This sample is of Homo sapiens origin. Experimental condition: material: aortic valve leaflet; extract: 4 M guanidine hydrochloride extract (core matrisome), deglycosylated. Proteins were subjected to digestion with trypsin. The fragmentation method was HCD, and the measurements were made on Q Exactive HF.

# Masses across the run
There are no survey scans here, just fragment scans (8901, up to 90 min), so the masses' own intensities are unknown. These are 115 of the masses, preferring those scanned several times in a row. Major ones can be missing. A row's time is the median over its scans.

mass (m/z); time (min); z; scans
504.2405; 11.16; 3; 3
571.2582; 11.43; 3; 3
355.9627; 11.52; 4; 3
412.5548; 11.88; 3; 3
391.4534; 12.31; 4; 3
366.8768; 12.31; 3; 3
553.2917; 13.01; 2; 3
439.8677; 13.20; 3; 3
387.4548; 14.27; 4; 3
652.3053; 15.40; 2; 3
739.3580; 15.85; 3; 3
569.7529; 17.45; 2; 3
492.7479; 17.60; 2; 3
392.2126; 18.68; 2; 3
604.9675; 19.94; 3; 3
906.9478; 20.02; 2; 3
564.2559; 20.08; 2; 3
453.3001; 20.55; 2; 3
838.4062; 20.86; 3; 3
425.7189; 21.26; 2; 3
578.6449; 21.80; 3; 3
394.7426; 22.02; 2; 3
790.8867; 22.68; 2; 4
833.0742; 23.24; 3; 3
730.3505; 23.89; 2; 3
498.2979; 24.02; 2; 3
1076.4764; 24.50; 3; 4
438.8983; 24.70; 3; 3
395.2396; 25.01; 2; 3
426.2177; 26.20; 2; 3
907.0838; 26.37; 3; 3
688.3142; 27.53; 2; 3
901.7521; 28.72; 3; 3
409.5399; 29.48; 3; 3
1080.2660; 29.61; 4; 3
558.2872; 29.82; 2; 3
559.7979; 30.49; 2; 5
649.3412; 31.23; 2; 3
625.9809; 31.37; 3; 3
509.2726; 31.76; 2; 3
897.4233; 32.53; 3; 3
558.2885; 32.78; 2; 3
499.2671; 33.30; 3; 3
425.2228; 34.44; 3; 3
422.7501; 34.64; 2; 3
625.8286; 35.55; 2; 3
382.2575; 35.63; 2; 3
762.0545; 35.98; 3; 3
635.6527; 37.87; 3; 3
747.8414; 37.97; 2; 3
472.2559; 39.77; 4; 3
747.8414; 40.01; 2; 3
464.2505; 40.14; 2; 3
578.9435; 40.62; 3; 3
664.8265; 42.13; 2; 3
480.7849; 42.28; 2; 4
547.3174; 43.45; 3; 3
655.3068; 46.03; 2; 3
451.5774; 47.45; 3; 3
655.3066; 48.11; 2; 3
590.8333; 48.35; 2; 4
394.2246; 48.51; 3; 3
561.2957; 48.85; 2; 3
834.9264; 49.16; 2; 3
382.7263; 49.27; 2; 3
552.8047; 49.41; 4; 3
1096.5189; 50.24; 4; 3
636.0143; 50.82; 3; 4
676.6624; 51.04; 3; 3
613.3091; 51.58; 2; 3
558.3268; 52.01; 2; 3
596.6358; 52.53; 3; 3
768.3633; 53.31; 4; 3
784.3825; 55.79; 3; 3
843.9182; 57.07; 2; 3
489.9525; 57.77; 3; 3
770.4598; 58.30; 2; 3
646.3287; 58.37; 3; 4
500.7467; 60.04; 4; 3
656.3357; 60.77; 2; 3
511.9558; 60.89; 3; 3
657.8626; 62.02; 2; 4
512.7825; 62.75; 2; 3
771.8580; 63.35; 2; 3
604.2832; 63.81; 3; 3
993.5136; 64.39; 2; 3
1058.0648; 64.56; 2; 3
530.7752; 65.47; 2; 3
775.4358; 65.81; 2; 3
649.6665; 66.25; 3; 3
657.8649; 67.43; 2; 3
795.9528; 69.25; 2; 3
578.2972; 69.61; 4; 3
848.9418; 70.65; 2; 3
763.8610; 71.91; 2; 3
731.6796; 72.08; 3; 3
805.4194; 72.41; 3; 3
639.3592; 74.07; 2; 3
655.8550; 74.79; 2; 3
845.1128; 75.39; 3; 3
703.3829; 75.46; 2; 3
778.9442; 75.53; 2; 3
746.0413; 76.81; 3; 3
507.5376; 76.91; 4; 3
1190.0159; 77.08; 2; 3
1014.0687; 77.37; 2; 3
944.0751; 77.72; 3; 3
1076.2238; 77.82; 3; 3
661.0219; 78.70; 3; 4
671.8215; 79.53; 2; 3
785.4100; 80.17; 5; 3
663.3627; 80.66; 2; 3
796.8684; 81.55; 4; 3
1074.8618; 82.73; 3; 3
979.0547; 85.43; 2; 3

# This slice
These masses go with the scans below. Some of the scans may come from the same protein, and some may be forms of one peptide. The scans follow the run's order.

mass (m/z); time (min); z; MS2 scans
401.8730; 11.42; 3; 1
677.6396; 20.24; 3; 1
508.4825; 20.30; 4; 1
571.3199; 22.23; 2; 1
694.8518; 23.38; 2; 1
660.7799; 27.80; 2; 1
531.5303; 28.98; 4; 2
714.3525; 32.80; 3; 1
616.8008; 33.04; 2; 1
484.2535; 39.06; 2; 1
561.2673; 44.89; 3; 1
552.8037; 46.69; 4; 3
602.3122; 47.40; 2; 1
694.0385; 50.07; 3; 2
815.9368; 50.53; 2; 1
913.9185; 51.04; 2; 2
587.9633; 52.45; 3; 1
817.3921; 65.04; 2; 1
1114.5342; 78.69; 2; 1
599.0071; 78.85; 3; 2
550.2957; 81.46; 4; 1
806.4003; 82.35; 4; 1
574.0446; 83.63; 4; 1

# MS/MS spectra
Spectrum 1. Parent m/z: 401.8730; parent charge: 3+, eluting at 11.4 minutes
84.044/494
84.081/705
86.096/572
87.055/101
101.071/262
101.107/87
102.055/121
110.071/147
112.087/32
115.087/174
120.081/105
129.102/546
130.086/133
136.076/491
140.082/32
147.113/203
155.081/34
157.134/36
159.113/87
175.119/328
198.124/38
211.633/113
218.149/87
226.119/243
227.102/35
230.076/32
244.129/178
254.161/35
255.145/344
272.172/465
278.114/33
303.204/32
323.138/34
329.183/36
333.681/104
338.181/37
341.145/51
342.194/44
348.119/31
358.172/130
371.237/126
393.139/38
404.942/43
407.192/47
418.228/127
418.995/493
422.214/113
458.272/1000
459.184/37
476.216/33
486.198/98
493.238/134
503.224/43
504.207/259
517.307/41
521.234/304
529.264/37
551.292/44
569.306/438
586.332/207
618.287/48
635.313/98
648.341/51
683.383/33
Fragment matches:
| m/z | ion |
|---|---|
| 175.12 | y1 +R |
| 272.17 | y2 +P |
| 371.24 | y3 +V |
| 458.27 | y4 +S |
| 586.33 | y5 +Q |
| 683.38 | y6 +P |
| 342.19 | y6 2+ |
| 244.13 | b2 +KD |
| 358.17 | b3 +N |
| 521.23 | b4 +Y |
| 618.29 | b5 +P |
| 254.16 | y2-H2O |
| 255.15 | y2-NH3 |
| 569.31 | y5-NH3 |
| 333.68 | y6-NH3 2+ |
| 226.12 | b2-H2O |
| 227.10 | b2-NH3 |
| 341.15 | b3-NH3 |
| 503.22 | b4-H2O |
| 504.21 | b4-NH3 |
| 101.11 | a1 |
| 493.24 | a4 |
| 230.08 | internal-DN |
| 278.11 | internal-NY |
| 393.14 | internal-DNY |
| 476.22 | internal-YPQS |
| 84.04 | Imm-Q-NH3 |
| 84.08 | Imm-K-NH3 |
| 87.06 | Imm-N |
| 101.07 | Imm-Q |
| 112.09 | Imm-R-NH3 |
| 136.08 | Imm-Y |
Rank 1: KDNYPQSVPR
Assignment confidence: 90%
Also possible: none

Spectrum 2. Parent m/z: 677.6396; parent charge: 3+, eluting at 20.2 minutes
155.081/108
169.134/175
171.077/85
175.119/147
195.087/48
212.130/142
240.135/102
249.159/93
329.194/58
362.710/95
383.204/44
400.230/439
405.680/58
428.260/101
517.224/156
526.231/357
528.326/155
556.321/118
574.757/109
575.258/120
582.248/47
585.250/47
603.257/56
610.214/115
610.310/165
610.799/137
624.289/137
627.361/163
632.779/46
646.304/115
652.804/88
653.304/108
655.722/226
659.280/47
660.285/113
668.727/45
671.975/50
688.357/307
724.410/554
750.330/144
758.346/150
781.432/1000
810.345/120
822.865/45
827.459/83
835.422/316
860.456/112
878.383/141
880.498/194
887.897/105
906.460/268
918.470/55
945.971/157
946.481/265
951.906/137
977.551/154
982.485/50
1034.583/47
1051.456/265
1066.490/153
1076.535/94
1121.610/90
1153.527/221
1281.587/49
Fragment matches:
| m/z | ion |
|---|---|
| 175.12 | y1 +R |
| 400.23 | y3 +PQ |
| 528.33 | y4 +K |
| 688.36 | y5 +C(cam) |
| 835.42 | y6 +F |
| 906.46 | y7 +A |
| 1066.49 | y8 +C(cam) |
| 1153.53 | y9 +S |
| 1281.59 | y10 +Q |
| 758.35 | y12 2+ +SF |
| 822.87 | y13 2+ +E |
| 951.91 | y15 2+ +EE |
| 603.26 | b5 |
| 750.33 | b6 +F |
| 878.38 | b7 +Q |
| 383.20 | y3-NH3 |
| 632.78 | y10-NH3 2+ |
| 240.14 | b2-H2O |
| 585.25 | b5-H2O |
Rank 1: KEEESFQSC(cam)AFC(cam)KPQR
Assignment confidence: 99%
Also possible: none

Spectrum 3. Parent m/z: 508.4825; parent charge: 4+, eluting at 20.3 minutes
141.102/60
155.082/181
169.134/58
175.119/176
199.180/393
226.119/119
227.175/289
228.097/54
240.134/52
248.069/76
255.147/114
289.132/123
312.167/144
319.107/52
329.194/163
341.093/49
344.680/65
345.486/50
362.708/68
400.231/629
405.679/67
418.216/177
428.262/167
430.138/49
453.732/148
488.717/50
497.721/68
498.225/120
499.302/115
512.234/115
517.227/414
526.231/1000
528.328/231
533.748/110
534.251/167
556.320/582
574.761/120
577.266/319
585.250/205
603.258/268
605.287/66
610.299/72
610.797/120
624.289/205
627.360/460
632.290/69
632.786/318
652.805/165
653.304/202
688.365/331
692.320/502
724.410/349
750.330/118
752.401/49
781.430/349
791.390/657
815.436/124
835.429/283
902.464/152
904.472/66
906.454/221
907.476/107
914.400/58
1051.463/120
The same neutral mass as scan 2, in a different charge state and at about the same time. Recurring here: scan 2's b5, b6, y1, y3, y4, y5, y6 and y7.
Fragment matches:
| m/z | ion |
|---|---|
| 175.12 | y1 +R |
| 400.23 | y3 +PQ |
| 528.33 | y4 +K |
| 688.37 | y5 +C(cam) |
| 344.68 | y5 2+ |
| 835.43 | y6 +F |
| 418.22 | y6 2+ |
| 906.45 | y7 +A |
| 453.73 | y7 2+ |
| 533.75 | y8 2+ +C(cam) |
| 577.27 | y9 2+ +S |
| 603.26 | b5 |
| 750.33 | b6 +F |
| 632.29 | y10-H2O 2+ |
| 632.79 | y10-NH3 2+ |
| 240.13 | b2-H2O |
| 498.23 | b4-H2O |
| 585.25 | b5-H2O |
| 319.11 | internal-SC(cam)A |
Rank 1: KEEESFQSC(cam)AFC(cam)KPQR
Assignment confidence: 99%
Also possible: none

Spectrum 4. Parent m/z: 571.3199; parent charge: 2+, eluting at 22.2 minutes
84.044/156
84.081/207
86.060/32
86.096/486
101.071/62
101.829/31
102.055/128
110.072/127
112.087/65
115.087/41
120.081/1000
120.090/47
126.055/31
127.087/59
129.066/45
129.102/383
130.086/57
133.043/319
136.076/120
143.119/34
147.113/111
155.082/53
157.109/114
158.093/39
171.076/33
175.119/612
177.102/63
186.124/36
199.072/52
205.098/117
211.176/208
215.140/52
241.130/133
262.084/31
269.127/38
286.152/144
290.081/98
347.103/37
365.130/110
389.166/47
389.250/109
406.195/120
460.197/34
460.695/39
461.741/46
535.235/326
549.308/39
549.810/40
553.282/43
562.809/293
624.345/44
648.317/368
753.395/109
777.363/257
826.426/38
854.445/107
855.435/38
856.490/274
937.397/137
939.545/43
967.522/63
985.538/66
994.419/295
Fragment matches:
| m/z | ion |
|---|---|
| 175.12 | y1 +R |
| 389.25 | y3 +TL |
| 856.49 | y8 |
| 985.54 | y9 +E |
| 286.15 | b2 +RE |
| 624.35 | b6 |
| 753.40 | b7 +E |
| 854.45 | b8 +T |
| 967.52 | b9 +L |
| 157.11 | y1-H2O |
| 158.09 | y1-NH3 |
| 269.13 | b2-NH3 |
| 562.81 | precursor-NH3 2+ |
| 84.04 | Imm-E-H2O |
| 86.10 | Imm-L/I |
| 102.06 | Imm-E |
| 112.09 | Imm-R-NH3 |
Rank 1: REPGLAETLR
Assignment confidence: 99%
Also possible: none

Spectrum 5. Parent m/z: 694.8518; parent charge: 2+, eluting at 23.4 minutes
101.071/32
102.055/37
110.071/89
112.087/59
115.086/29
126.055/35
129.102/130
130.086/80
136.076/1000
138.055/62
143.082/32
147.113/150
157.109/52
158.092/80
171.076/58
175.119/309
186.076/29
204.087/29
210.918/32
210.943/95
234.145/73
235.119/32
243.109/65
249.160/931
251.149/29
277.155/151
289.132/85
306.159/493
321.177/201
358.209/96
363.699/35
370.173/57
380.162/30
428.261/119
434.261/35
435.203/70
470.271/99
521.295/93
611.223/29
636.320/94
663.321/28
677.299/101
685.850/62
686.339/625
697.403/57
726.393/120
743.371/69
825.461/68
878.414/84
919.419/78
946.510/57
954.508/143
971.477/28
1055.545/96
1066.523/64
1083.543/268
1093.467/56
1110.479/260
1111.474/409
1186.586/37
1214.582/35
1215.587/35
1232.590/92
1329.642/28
Fragment matches:
| m/z | ion |
|---|---|
| 175.12 | y1 +R |
| 306.16 | y2 +M |
| 435.20 | y3 +E |
| 663.32 | y5 +VE |
| 919.42 | y7 +QQ |
| 1232.59 | y10 +ALE |
| 470.27 | b4 |
| 726.39 | b6 +QQ |
| 363.70 | b6 2+ |
| 825.46 | b7 +V |
| 954.51 | b8 +E |
| 1083.54 | b9 +E |
| 1214.58 | b10 +M |
| 157.11 | y1-H2O |
| 158.09 | y1-NH3 |
| 289.13 | y2-NH3 |
| 1215.59 | y10-NH3 |
| 1066.52 | b9-NH3 |
| 1055.55 | a9 |
| 1186.59 | a10 |
| 685.85 | precursor-H2O 2+ |
| 686.34 | precursor-NH3 2+ |
| 101.07 | Imm-Q |
| 102.06 | Imm-E |
| 112.09 | Imm-R-NH3 |
Rank 1: RALEQQVEEMR
Assignment confidence: 99%
Also possible: none

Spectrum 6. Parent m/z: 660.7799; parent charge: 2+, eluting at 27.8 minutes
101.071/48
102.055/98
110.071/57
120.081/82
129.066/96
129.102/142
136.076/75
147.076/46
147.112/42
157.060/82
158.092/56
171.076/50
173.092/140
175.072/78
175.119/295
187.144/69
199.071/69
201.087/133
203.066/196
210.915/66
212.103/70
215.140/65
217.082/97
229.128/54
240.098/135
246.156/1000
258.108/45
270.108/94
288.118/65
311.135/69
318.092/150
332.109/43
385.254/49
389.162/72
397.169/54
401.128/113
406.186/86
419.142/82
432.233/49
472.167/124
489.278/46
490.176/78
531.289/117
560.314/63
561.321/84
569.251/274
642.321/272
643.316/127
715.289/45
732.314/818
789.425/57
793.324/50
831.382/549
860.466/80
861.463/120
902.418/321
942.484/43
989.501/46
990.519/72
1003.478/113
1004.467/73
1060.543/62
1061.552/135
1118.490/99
Fragment matches:
| m/z | ion |
|---|---|
| 175.12 | y1 +R |
| 246.16 | y2 +A |
| 406.19 | y3 +C(cam) |
| 569.25 | y4 +Y |
| 732.31 | y5 +Y |
| 831.38 | y6 +V |
| 902.42 | y7 +A |
| 1118.49 | y9 +DT |
| 203.07 | b2 +SD |
| 318.09 | b3 +D |
| 419.14 | b4 +T |
| 490.18 | b5 +A |
| 158.09 | y1-NH3 |
| 229.13 | y2-NH3 |
| 389.16 | y3-NH3 |
| 715.29 | y5-NH3 |
| 401.13 | b4-H2O |
| 472.17 | b5-H2O |
| 175.07 | a2 |
| 173.09 | internal-TA |
| 199.07 | internal-DT-H2O |
| 217.08 | internal-DT |
| 270.11 | internal-DTA-H2O |
| 288.12 | internal-DTA |
| 332.11 | internal-DDT |
| 136.08 | Imm-Y |
Rank 1: SDDTAVYYC(cam)AR
Assignment confidence: 99%
Also possible: none

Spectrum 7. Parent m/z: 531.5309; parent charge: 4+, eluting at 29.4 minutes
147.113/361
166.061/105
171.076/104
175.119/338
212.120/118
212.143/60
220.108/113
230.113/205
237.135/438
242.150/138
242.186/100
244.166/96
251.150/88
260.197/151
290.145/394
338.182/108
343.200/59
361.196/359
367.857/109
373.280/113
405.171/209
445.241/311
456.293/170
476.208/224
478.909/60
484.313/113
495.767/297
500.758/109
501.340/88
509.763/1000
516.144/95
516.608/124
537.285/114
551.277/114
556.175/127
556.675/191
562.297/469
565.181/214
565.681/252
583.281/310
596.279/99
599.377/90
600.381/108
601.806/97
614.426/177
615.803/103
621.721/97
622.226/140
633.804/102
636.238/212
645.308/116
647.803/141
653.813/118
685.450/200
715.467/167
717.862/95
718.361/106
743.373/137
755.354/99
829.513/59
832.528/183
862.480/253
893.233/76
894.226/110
Fragment matches:
| m/z | ion |
|---|---|
| 147.11 | y1 +K |
| 260.20 | y2 +I |
| 373.28 | y3 +L |
| 501.34 | y4 +Q |
| 614.43 | y5 +L |
| 715.47 | y6 +T |
| 829.51 | y7 +N |
| 445.24 | b10 2+ |
| 509.76 | b11 2+ +E |
| 583.28 | b12 2+ +M(ox) |
| 647.80 | b13 2+ +E |
| 755.35 | b15 2+ +NT |
| 242.19 | y2-H2O |
| 484.31 | y4-NH3 |
| 237.14 | b2-NH3 |
| 500.76 | b11-H2O 2+ |
| 343.20 | internal-TLQ |
Rank 1: RPPGRPGGGGEM(ox)ENTLQLIK
Assignment confidence: 99%
Also possible: none

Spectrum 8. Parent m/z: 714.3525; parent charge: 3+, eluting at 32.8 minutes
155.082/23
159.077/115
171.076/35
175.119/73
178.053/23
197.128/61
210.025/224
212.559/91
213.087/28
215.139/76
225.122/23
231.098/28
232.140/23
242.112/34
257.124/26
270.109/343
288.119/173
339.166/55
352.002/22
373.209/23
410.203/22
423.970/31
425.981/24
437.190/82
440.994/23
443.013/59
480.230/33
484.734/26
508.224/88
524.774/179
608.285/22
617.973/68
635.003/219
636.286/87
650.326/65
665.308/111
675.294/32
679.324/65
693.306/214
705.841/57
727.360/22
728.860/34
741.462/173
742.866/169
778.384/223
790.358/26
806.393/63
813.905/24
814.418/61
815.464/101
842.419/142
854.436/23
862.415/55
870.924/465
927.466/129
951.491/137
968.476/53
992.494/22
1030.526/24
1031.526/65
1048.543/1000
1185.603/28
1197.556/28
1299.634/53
Fragment matches:
| m/z | ion |
|---|---|
| 175.12 | y1 +R |
| 854.44 | y8 |
| 951.49 | y9 +P |
| 1048.54 | y10 +P |
| 524.77 | y10 2+ |
| 1185.60 | y11 +H |
| 1299.63 | y13 +GG |
| 650.33 | y13 2+ |
| 742.87 | y15 2+ +GQ |
| 778.38 | y16 2+ +A |
| 813.91 | y17 2+ +A |
| 842.42 | y18 2+ +G |
| 870.92 | y19 2+ +G |
| 927.47 | y20 2+ +L |
| 159.08 | b2 +GT |
| 288.12 | b3 +E |
| 1030.53 | y10-H2O |
| 705.84 | y14-NH3 2+ |
| 862.42 | y19-NH3 2+ |
| 270.11 | b3-H2O |
| 155.08 | internal-PG |
| 213.09 | internal-TE-H2O |
| 231.10 | internal-TE |
| 257.12 | internal-AGQ |
| 373.21 | internal-TSLA |
Rank 1: GTELGGAAGQGGHPPGYTSLASR
Assignment confidence: 99%
Also possible: none

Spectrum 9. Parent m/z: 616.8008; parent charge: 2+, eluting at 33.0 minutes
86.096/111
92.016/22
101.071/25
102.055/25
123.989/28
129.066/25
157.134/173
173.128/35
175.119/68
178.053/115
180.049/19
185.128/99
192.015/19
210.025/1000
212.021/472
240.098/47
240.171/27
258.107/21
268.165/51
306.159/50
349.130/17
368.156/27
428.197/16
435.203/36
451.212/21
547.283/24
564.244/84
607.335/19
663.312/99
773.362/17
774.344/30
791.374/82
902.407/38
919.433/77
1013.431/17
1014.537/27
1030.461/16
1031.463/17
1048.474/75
Against scan 5, this peptide measures about 156.10 Da lighter. The peaks in common include scan 5's y1, y2, y3, y5 and y7.
Fragment matches:
| m/z | ion |
|---|---|
| 175.12 | y1 +R |
| 306.16 | y2 +M |
| 435.20 | y3 +E |
| 564.24 | y4 +E |
| 663.31 | y5 +V |
| 791.37 | y6 +Q |
| 919.43 | y7 +Q |
| 1048.47 | y8 +E |
| 185.13 | b2 +AL |
| 773.36 | y6-H2O |
| 774.34 | y6-NH3 |
| 902.41 | y7-NH3 |
| 451.21 | y7-H2O 2+ |
| 1030.46 | y8-H2O |
| 157.13 | a2 |
| 86.10 | Imm-L/I |
| 101.07 | Imm-Q |
| 102.06 | Imm-E |
| 1031.46 | y8-H2O isotope |
Rank 1: ALEQQVEEMR
Assignment confidence: 99%
Also possible: none

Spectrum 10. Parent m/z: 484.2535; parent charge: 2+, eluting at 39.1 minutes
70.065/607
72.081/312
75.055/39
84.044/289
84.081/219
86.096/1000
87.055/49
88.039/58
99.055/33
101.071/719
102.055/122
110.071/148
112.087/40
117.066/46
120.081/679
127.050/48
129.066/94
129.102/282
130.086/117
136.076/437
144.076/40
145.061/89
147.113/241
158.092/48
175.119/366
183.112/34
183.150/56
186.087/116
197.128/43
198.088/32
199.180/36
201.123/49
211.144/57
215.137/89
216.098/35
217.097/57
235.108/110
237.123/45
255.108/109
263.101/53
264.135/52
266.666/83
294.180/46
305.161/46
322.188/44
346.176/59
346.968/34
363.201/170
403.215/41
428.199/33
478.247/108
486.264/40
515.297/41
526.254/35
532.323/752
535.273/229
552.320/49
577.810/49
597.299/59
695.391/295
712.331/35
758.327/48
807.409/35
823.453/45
Fragment matches:
| m/z | ion |
|---|---|
| 175.12 | y1 +R |
| 322.19 | y2 +F |
| 532.32 | y4 +PI |
| 266.67 | y4 2+ |
| 695.39 | y5 +Y |
| 823.45 | y6 +Q |
| 145.06 | b2 +GS |
| 158.09 | y1-NH3 |
| 305.16 | y2-NH3 |
| 515.30 | y4-NH3 |
| 127.05 | b2-H2O |
| 255.11 | b3-H2O |
| 117.07 | a2 |
| 183.15 | internal-PI-CO |
| 198.09 | internal-SQ-H2O |
| 211.14 | internal-PI |
| 216.10 | internal-SQ |
| 70.07 | Imm-P |
| 84.04 | Imm-Q-NH3 |
| 86.10 | Imm-L/I |
| 101.07 | Imm-Q |
| 112.09 | Imm-R-NH3 |
| 120.08 | Imm-F |
| 136.08 | Imm-Y |
Rank 1: GSQYPIFR
Assignment confidence: 99%
Also possible: none

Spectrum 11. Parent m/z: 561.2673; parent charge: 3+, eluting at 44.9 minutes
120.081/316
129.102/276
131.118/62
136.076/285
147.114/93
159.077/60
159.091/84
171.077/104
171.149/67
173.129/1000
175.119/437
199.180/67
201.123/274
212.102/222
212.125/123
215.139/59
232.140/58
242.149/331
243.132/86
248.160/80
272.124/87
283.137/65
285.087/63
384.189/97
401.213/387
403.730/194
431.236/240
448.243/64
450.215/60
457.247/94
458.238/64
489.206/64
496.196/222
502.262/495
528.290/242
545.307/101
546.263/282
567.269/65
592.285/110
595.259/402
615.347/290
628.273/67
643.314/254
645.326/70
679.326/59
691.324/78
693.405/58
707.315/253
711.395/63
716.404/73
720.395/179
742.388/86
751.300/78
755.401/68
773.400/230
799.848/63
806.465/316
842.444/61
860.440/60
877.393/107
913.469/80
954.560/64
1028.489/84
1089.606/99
Fragment matches:
| m/z | ion |
|---|---|
| 175.12 | y1 +R |
| 401.21 | y3 +PE |
| 502.26 | y4 +T |
| 615.35 | y5 +L |
| 716.40 | y6 +T |
| 773.40 | y7 +G |
| 860.44 | y8 +S |
| 242.15 | b2 +IQ |
| 489.21 | b4 +C(cam)S |
| 751.30 | b6 +FD |
| 384.19 | y3-NH3 |
| 755.40 | y7-H2O |
| 842.44 | y8-H2O |
| 913.47 | y9-H2O |
| 457.25 | y9-H2O 2+ |
| 1028.49 | y10-H2O |
| 120.08 | Imm-F |
Rank 1: IQC(cam)SFDASGTLTPER
Assignment confidence: 99%
Also possible: none

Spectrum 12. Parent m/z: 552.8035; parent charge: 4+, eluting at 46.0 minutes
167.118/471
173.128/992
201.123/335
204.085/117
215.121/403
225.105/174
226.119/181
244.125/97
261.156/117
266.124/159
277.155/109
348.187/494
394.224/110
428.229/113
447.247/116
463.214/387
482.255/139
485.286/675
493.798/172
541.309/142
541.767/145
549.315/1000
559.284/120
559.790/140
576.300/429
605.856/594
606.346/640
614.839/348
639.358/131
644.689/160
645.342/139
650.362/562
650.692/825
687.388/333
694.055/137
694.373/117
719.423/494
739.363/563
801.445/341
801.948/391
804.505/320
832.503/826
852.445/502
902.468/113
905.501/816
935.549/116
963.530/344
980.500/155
Fragment matches:
| m/z | ion |
|---|---|
| 261.16 | y2 +NK |
| 348.19 | y3 +S |
| 463.21 | y4 +D |
| 576.30 | y5 +L |
| 739.36 | y6 +Y |
| 852.45 | y7 +L |
| 980.50 | y8 +Q |
| 559.28 | y9 2+ +H |
| 650.36 | y17 3+ |
| 244.13 | y2-NH3 |
| 605.86 | b11-H2O 2+ |
| 606.35 | b11-NH3 2+ |
| 482.26 | internal-MPPR |
| 559.79 | y9 2+ isotope |
| 650.69 | y17 3+ isotope |
Rank 1: KMPPRVPTAIHQLYLDSNK
Assignment confidence: 99%
Also possible: none

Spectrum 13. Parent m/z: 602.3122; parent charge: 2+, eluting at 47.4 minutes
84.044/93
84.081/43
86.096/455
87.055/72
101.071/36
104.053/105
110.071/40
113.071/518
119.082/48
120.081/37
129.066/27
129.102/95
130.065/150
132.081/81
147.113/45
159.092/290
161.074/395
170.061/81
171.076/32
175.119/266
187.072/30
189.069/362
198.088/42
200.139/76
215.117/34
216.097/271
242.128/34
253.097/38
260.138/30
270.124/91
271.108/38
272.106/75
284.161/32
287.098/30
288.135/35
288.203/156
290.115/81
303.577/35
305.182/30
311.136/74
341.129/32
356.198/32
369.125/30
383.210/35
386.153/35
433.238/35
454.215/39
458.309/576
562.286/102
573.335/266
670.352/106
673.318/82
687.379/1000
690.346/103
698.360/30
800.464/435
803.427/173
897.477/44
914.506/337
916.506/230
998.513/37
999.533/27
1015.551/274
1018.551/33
Fragment matches:
| m/z | ion |
|---|---|
| 175.12 | y1 +R |
| 288.20 | y2 +L |
| 458.31 | y4 +GL |
| 573.34 | y5 +D |
| 687.38 | y6 +N |
| 800.46 | y7 +I |
| 914.51 | y8 +N |
| 1015.55 | y9 +T |
| 189.07 | b2 +GM |
| 290.12 | b3 +T |
| 670.35 | y6-NH3 |
| 897.48 | y8-NH3 |
| 272.11 | b3-H2O |
| 386.15 | b4-H2O |
| 161.07 | a2 |
| 198.09 | internal-TN-H2O |
| 216.10 | internal-TN |
| 287.10 | internal-NDG |
| 86.10 | Imm-L/I |
| 87.06 | Imm-N |
| 104.05 | Imm-M |
Rank 1: GMTNINDGLLR
Assignment confidence: 99%
Also possible: none

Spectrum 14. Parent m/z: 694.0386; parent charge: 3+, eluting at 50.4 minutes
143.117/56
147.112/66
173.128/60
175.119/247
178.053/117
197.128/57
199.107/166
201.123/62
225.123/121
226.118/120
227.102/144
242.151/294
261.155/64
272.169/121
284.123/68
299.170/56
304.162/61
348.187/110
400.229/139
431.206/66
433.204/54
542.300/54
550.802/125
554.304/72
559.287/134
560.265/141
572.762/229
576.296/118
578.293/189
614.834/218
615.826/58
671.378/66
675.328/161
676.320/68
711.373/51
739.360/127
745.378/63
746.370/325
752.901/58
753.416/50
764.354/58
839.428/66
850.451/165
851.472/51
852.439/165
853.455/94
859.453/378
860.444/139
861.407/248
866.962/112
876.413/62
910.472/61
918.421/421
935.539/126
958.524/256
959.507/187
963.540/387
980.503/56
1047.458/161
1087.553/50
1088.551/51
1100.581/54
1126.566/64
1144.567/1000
Against scan 12, this peptide measures about 128.09 Da lighter. Recurring here: scan 12's y2, y3, y5, y6, y7, y8 and y9 2+.
Fragment matches:
| m/z | ion |
|---|---|
| 147.11 | y1 +K |
| 261.16 | y2 +N |
| 348.19 | y3 +S |
| 576.30 | y5 +LD |
| 739.36 | y6 +Y |
| 852.44 | y7 +L |
| 980.50 | y8 +Q |
| 559.29 | y9 2+ +H |
| 615.83 | y10 2+ +I |
| 850.45 | b8 |
| 963.54 | b9 +I |
| 550.80 | b10 2+ +H |
| 614.83 | b11 2+ +Q |
| 671.38 | b12 2+ +L |
| 752.90 | b13 2+ +Y |
| 866.96 | b15 2+ +LD |
| 910.47 | b16 2+ +S |
Rank 1: MPPRVPTAIHQLYLDSNK
Assignment confidence: 99%
Also possible: none

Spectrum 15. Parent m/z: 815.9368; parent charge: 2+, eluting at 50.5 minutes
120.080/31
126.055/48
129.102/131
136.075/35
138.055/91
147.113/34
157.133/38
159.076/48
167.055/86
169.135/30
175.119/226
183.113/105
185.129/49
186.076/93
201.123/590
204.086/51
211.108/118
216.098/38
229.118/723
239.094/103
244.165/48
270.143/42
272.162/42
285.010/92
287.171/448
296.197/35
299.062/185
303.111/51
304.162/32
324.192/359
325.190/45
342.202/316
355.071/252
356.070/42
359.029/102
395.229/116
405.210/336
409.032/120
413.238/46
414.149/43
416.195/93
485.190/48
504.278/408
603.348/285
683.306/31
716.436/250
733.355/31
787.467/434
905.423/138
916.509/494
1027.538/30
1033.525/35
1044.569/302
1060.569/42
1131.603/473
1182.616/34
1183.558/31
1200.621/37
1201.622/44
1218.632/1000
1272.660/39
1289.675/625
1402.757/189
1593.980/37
Fragment matches:
| m/z | ion |
|---|---|
| 175.12 | y1 +R |
| 304.16 | y2 +E |
| 405.21 | y3 +T |
| 504.28 | y4 +V |
| 603.35 | y5 +V |
| 716.44 | y6 +L |
| 787.47 | y7 +A |
| 916.51 | y8 +E |
| 1044.57 | y9 +Q |
| 1131.60 | y10 +S |
| 1218.63 | y11 +S |
| 1289.68 | y12 +A |
| 1402.76 | y13 +L |
| 229.12 | b2 +EV |
| 342.20 | b3 +L |
| 413.24 | b4 +A |
| 1027.54 | y9-NH3 |
| 1200.62 | y11-H2O |
| 211.11 | b2-H2O |
| 324.19 | b3-H2O |
| 395.23 | b4-H2O |
| 201.12 | a2 |
| 157.13 | internal-LA-CO |
| 159.08 | internal-AS |
| 185.13 | internal-LA |
| 216.10 | internal-SQ |
| 272.16 | internal-LAS |
| 1201.62 | y11-H2O isotope |
Rank 1: EVLASSQEALVVTER
Assignment confidence: 99%
Also possible: none

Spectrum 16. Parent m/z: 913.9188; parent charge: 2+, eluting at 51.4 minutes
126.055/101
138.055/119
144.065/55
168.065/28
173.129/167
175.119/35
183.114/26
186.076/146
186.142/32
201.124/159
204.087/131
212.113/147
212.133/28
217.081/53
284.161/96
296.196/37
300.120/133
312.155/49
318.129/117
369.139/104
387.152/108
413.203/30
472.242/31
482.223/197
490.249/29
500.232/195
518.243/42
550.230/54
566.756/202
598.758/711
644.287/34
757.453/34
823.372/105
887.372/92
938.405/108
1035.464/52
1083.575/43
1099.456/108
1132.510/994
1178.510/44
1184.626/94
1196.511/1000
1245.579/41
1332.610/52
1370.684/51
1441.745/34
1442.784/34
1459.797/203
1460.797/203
Fragment matches:
| m/z | ion |
|---|---|
| 175.12 | y1 +R |
| 887.37 | y6 |
| 1099.46 | y8 +PD |
| 550.23 | y8 2+ |
| 1196.51 | y9 +P |
| 598.76 | y9 2+ |
| 201.12 | b2 +IS |
| 518.24 | b5 +ETS |
| 823.37 | y6-CH4SO |
| 938.41 | y7-CH4SO |
| 1132.51 | y9-CH4SO |
| 1178.51 | y9-H2O |
| 566.76 | y9-CH4SO 2+ |
| 183.11 | b2-H2O |
| 312.16 | b3-H2O |
| 413.20 | b4-H2O |
| 500.23 | b5-H2O |
| 173.13 | a2 |
| 490.25 | a5 |
| 217.08 | internal-SE |
| 300.12 | internal-SET-H2O |
| 318.13 | internal-SET |
Rank 1: ISETSLPPDM(ox)YEC(cam)LR
Assignment confidence: 90%
Also possible: none

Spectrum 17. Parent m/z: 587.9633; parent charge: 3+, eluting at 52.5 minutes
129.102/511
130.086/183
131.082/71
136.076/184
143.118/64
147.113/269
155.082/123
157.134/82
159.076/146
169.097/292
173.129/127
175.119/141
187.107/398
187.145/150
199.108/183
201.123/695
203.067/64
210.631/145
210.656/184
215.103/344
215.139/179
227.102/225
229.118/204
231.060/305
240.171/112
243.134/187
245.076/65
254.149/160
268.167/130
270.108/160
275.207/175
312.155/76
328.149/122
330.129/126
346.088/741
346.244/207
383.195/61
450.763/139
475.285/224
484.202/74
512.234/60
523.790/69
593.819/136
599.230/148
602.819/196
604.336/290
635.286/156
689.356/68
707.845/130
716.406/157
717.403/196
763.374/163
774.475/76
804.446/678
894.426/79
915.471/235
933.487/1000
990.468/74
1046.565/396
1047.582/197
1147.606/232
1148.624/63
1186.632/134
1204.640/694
Fragment matches:
| m/z | ion |
|---|---|
| 147.11 | y1 +K |
| 275.21 | y2 +K |
| 346.24 | y3 +A |
| 475.29 | y4 +E |
| 804.45 | y7 +SLE |
| 933.49 | y8 +E |
| 1046.57 | y9 +I |
| 523.79 | y9 2+ |
| 1204.64 | y11 +GT |
| 602.82 | y11 2+ |
| 215.10 | b2 +VD |
| 330.13 | b3 +D |
| 129.10 | y1-H2O |
| 130.09 | y1-NH3 |
| 915.47 | y8-H2O |
| 1186.63 | y11-H2O |
| 593.82 | y11-H2O 2+ |
| 187.11 | a2 |
| 131.08 | internal-GT-CO |
| 159.08 | internal-GT |
| 173.13 | internal-SL-CO |
| 187.15 | internal-TI-CO |
| 201.12 | internal-SL |
| 203.07 | internal-DD-CO |
| 215.14 | internal-TI |
| 229.12 | internal-DL |
| 231.06 | internal-DD |
| 243.13 | internal-IE |
| 346.09 | internal-DDD |
Rank 1: VDDDLGTIESLEEAKK
Assignment confidence: 99%
Also possible: none

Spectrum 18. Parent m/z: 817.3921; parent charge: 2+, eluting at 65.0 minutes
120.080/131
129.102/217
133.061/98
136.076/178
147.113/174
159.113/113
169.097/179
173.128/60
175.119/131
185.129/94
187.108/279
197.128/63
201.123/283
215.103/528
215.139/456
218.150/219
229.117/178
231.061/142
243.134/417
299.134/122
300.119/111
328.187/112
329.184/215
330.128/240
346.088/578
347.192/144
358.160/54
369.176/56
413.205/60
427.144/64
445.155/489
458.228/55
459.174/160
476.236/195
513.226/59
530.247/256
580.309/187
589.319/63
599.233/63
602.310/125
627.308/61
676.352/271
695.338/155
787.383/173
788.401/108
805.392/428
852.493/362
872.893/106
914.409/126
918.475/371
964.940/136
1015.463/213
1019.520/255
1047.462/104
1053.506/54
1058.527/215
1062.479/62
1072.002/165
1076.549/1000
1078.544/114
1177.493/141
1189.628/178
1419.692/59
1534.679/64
Against scan 17, this peptide measures about 128.10 Da lighter. Recurring here: scan 17's b2, b3 and y1. Shifted by that mass: that scan's y3 to 218.15 (y2 here), y4 to 347.19 (y3 here), y7 to 676.35 (y6 here), y8 to 805.39 (y7 here), y9 to 918.48 (y8 here).
Fragment matches:
| m/z | ion |
|---|---|
| 147.11 | y1 +K |
| 218.15 | y2 +A |
| 347.19 | y3 +E |
| 476.24 | y4 +E |
| 589.32 | y5 +L |
| 676.35 | y6 +S |
| 805.39 | y7 +E |
| 918.48 | y8 +I |
| 1019.52 | y9 +T |
| 1076.55 | y10 +G |
| 1189.63 | y11 +L |
| 1419.69 | y13 +DD |
| 215.10 | b2 +VD |
| 330.13 | b3 +D |
| 445.16 | b4 +D |
| 129.10 | y1-H2O |
| 201.12 | y2-NH3 |
| 329.18 | y3-H2O |
| 458.23 | y4-H2O |
| 787.38 | y7-H2O |
| 1058.53 | y10-H2O |
| 427.14 | b4-H2O |
| 187.11 | a2 |
| 197.13 | internal-TI-H2O |
| 215.14 | internal-TI |
| 229.12 | internal-DL |
| 231.06 | internal-DD |
| 243.13 | internal-IE |
| 346.09 | internal-DDD |
| 459.17 | internal-DDDL |
Rank 1: VDDDLGTIESLEEAK
Assignment confidence: 99%
Also possible: none

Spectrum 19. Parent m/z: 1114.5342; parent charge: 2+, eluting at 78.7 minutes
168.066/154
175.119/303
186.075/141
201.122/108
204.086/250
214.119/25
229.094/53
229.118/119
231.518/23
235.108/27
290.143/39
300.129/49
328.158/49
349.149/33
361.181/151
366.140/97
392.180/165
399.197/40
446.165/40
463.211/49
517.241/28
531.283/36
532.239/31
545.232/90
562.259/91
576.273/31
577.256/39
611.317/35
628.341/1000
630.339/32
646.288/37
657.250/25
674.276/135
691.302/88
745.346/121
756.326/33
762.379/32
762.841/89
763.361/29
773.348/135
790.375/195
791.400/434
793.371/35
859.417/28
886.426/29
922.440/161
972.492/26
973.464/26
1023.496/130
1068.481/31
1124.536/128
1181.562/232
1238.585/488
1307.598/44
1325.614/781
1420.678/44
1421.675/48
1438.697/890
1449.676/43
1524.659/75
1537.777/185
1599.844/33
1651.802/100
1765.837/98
Fragment matches:
| m/z | ion |
|---|---|
| 175.12 | y1 +R |
| 290.14 | y2 +D |
| 361.18 | y3 +A |
| 531.28 | y5 +GI |
| 628.34 | y6 +P |
| 791.40 | y7 +Y |
| 922.44 | y8 +M |
| 1023.50 | y9 +T |
| 1124.54 | y10 +T |
| 1181.56 | y11 +G |
| 1238.59 | y12 +G |
| 1325.61 | y13 +S |
| 1438.70 | y14 +L |
| 1537.78 | y15 +V |
| 1651.80 | y16 +N |
| 1765.84 | y17 +N |
| 229.12 | b2 +DL |
| 392.18 | b3 +Y |
| 463.21 | b4 +A |
| 577.26 | b5 +N |
| 691.30 | b6 +N |
| 790.38 | b7 +V |
| 611.32 | y6-NH3 |
| 1307.60 | y13-H2O |
| 1420.68 | y14-H2O |
| 1421.68 | y14-NH3 |
| 674.28 | b6-NH3 |
| 773.35 | b7-NH3 |
| 886.43 | b8-NH3 |
| 972.49 | b9-H2O |
| 973.46 | b9-NH3 |
| 201.12 | a2 |
| 762.38 | a7 |
| 214.12 | internal-NV |
| 229.09 | internal-NN |
| 235.11 | internal-YA |
| 300.13 | internal-ANN |
| 328.16 | internal-NNV |
| 349.15 | internal-YAN |
| 399.20 | internal-ANNV |
Rank 1: DLYANNVLSGGTTMYPGIADR
Assignment confidence: 99%
Also possible: none

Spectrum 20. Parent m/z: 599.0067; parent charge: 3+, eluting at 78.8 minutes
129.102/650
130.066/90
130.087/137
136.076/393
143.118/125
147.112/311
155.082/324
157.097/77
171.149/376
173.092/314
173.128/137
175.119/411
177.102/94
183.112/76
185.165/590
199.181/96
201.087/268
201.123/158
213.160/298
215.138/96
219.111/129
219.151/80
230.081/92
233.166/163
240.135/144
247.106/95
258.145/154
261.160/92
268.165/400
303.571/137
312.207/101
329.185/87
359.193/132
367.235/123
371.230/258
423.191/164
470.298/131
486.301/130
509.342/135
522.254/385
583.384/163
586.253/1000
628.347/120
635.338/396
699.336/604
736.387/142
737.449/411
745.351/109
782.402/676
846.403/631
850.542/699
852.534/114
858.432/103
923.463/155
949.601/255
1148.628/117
Fragment matches:
| m/z | ion |
|---|---|
| 147.11 | y1 +K |
| 423.19 | y3 +M(ox)E |
| 586.25 | y4 +Y |
| 699.34 | y5 +L |
| 846.40 | y6 +F |
| 213.16 | b2 +VL |
| 470.30 | b4 +EK |
| 583.38 | b5 +L |
| 737.45 | b7 +PG |
| 850.54 | b8 +L |
| 949.60 | b9 +V |
| 129.10 | y1-H2O |
| 130.09 | y1-NH3 |
| 258.15 | y2-H2O |
| 130.07 | y2-NH3 2+ |
| 359.19 | y3-CH4SO |
| 522.25 | y4-CH4SO |
| 635.34 | y5-CH4SO |
| 782.40 | y6-CH4SO |
| 1148.63 | y10-CH4SO |
| 185.17 | a2 |
| 155.08 | internal-PG |
| 233.17 | internal-FL-CO |
| 261.16 | internal-FL |
| 268.17 | internal-LPG |
| 367.24 | internal-PGLV |
| 371.23 | internal-LEK |
| 136.08 | Imm-Y |
Rank 1: VLEKLPGLVFLYM(ox)EK
Assignment confidence: 99%
Also possible: none

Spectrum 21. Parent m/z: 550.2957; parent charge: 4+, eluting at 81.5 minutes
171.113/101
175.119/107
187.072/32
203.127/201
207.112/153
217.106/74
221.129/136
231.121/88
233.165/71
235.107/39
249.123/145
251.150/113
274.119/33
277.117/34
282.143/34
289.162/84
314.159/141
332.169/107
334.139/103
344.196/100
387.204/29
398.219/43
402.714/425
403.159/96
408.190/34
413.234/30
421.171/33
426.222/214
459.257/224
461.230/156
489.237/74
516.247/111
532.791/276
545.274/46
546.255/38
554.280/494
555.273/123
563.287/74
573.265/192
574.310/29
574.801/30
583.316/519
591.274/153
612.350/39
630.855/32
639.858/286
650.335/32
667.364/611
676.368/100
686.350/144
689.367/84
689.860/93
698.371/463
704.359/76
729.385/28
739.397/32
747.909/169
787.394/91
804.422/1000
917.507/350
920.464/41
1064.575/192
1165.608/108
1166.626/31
Fragment matches:
| m/z | ion |
|---|---|
| 175.12 | y1 +R |
| 289.16 | y2 +N |
| 426.22 | y3 +H |
| 554.28 | y4 +Q |
| 667.36 | y5 +L |
| 804.42 | y6 +H |
| 402.71 | y6 2+ |
| 917.51 | y7 +I |
| 459.26 | y7 2+ |
| 1064.58 | y8 +F |
| 532.79 | y8 2+ |
| 583.32 | y9 2+ +T |
| 639.86 | y10 2+ +L |
| 171.11 | b2 +LG |
| 591.27 | b6 |
| 704.36 | b7 +L |
| 650.34 | y5-NH3 |
| 787.39 | y6-NH3 |
| 574.31 | y9-H2O 2+ |
| 574.80 | y9-NH3 2+ |
| 630.86 | y10-H2O 2+ |
| 387.20 | b4-H2O |
| 516.25 | b5-H2O |
| 573.27 | b6-H2O |
| 686.35 | b7-H2O |
| 563.29 | a6 |
| 676.37 | a7 |
| 187.07 | internal-EG |
| 207.11 | internal-SF-CO |
| 221.13 | internal-TF-CO |
| 235.11 | internal-SF |
| 249.12 | internal-TF |
| 251.15 | internal-IH |
| 277.12 | internal-FE |
| 334.14 | internal-FEG |
| 398.22 | internal-FIH |
| 421.17 | internal-GSFE |
Rank 1: LGSFEGLVN(deam)LTFIHLQHNR at M+2
Assignment confidence: 85%
Also possible: anything else - 15%

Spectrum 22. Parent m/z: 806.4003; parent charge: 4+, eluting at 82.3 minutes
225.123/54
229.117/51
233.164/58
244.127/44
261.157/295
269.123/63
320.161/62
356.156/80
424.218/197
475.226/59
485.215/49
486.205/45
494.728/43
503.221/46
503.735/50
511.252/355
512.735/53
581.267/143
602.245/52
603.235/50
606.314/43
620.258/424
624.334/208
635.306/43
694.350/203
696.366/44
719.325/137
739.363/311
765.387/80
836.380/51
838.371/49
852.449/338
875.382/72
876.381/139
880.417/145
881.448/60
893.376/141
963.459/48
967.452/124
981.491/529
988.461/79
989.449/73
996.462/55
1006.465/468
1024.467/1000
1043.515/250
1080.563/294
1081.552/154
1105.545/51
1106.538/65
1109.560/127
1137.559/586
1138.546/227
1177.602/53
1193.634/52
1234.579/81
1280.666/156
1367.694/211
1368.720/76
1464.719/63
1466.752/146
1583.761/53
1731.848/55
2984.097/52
Fragment matches:
| m/z | ion |
|---|---|
| 261.16 | y2 +NK |
| 424.22 | y3 +Y |
| 511.25 | y4 +S |
| 624.33 | y5 +L |
| 739.36 | y6 +D |
| 852.45 | y7 +L |
| 981.49 | y8 +E |
| 1080.56 | y9 +V |
| 1193.63 | y10 +L |
| 1280.67 | y11 +S |
| 1367.69 | y12 +S |
| 1466.75 | y13 +V |
| 581.27 | b5 |
| 694.35 | b6 +L |
| 765.39 | b7 +A |
| 880.42 | b8 +D |
| 967.45 | b9 +S |
| 1024.47 | b10 +G |
| 512.74 | b10 2+ |
| 1137.56 | b11 +I |
| 244.13 | y2-NH3 |
| 606.31 | y5-H2O |
| 475.23 | b9-H2O 2+ |
| 1006.47 | b10-H2O |
| 503.74 | b10-H2O 2+ |
| 1109.56 | a11 |
| 229.12 | internal-VE |
Rank 1: LSHNELADSGIPGN(deam)SFNVSSLVELDLSYNK at M+2
Assignment confidence: 30%
Also possible: LSHNELADSGIPGNSFNVSSLVELDLSYNK at M+3 - 30%; LSHNELADSGIPGNSFN(deam)VSSLVELDLSYNK at M+2 - 25%

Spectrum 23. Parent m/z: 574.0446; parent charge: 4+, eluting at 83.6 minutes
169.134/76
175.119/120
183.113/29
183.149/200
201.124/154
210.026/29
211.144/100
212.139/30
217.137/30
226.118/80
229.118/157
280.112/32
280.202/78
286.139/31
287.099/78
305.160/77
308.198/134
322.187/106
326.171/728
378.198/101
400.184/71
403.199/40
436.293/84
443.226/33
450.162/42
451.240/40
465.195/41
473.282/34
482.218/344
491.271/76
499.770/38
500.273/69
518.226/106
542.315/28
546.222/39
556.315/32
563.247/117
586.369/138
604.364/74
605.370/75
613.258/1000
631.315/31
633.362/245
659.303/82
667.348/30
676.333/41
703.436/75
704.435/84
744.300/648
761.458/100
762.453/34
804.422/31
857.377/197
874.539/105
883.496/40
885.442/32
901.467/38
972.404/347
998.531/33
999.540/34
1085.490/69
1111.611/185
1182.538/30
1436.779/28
Fragment matches:
| m/z | ion |
|---|---|
| 175.12 | y1 +R |
| 322.19 | y2 +F |
| 482.22 | y3 +C(cam) |
| 613.26 | y4 +M |
| 744.30 | y5 +M |
| 857.38 | y6 +L |
| 972.40 | y7 +D |
| 1085.49 | y8 +L |
| 1182.54 | y9 +P |
| 229.12 | b2 +LD |
| 286.14 | b3 +G |
| 400.18 | b4 +N |
| 563.25 | b5 +Y |
| 676.33 | b6 +L |
| 804.42 | b7 +K |
| 901.47 | b8 +P |
| 451.24 | b8 2+ |
| 998.53 | b9 +P |
| 499.77 | b9 2+ |
| 1111.61 | b10 +I |
| 556.32 | b10 2+ |
| 1436.78 | b13 +PLD |
| 305.16 | y2-NH3 |
| 465.20 | y3-NH3 |
| 546.22 | b5-NH3 |
| 659.30 | b6-NH3 |
| 201.12 | a2 |
| 183.15 | internal-PI-CO |
| 211.14 | internal-PI |
| 287.10 | internal-DGN |
| 308.20 | internal-PPI |
| 326.17 | internal-PLD |
| 436.29 | internal-LKPP |
| 450.16 | internal-DGNY |
| 633.36 | internal-PPIPLD |
| 999.54 | b9 isotope |
Rank 1: LDGNYLKPPIPLDLMMC(cam)FR
Assignment confidence: 99%
Also possible: none

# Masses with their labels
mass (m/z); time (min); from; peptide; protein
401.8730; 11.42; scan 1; KDNYPQSVPR; MYO1C
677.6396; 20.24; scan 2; KEEESFQSC(cam)AFC(cam)KPQR; GREM2
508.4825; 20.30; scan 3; KEEESFQSC(cam)AFC(cam)KPQR; GREM2
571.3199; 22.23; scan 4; REPGLAETLR; WNT9B
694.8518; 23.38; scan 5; RALEQQVEEMR; MYH10
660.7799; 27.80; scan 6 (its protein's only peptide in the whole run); SDDTAVYYC(cam)AR; IGHV1-18 (or a close relative) (rests on one peptide)
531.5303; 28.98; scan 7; RPPGRPGGGGEM(ox)ENTLQLIK; OLFML3
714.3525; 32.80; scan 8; GTELGGAAGQGGHPPGYTSLASR; EMILIN1
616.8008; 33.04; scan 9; ALEQQVEEMR; MYH10
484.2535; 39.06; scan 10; GSQYPIFR; THSD4
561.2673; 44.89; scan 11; IQC(cam)SFDASGTLTPER; OLFML3
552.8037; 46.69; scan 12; KMPPRVPTAIHQLYLDSNK; PRELP
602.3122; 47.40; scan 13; GMTNINDGLLR; ITIH3
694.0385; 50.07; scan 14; MPPRVPTAIHQLYLDSNK; PRELP
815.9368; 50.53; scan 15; EVLASSQEALVVTER; GREM2
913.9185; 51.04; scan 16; ISETSLPPDM(ox)YEC(cam)LR; LUM
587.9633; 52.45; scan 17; VDDDLGTIESLEEAKK; MYH10
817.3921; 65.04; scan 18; VDDDLGTIESLEEAK; MYH10
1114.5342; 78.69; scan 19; DLYANNVLSGGTTMYPGIADR; ACTC1 (or a close relative)
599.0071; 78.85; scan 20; VLEKLPGLVFLYM(ox)EK; PRELP
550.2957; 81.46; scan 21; LGSFEGLVN(deam)LTFIHLQHNR at M+2; LUM
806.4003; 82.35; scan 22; LSHNELADSGIPGN(deam)SFNVSSLVELDLSYNK at M+2 (uncertain); LUM
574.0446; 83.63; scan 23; LDGNYLKPPIPLDLMMC(cam)FR; PRELP

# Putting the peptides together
- Scans 2, 3 and 15: 2 peptides of Gremlin-2 (GREM2, Q9H772). These scans cover residues 51-65 and 112-127 of its 168 residues.
- Scans 5, 9, 17 and 18: 4 peptides of Myosin-10 (MYH10, P35580). These scans cover residues 1380-1395 and 1535-1545 of its 1976 residues.
- Scans 7 and 11: 2 peptides of Olfactomedin-like protein 3 (OLFML3, Q9NRN5). These scans cover residues 224-243 and 345-359 of its 406 residues.
- Scans 12, 14, 20 and 23: 4 peptides of Prolargin (PRELP, P51888). These scans cover residues 145-159, 235-253 and 357-375 of its 382 residues.
- Scans 16, 21 and 22: 3 peptides of Lumican (LUM, P51884). These scans cover residues 152-170, 236-265 and 316-330 of its 338 residues.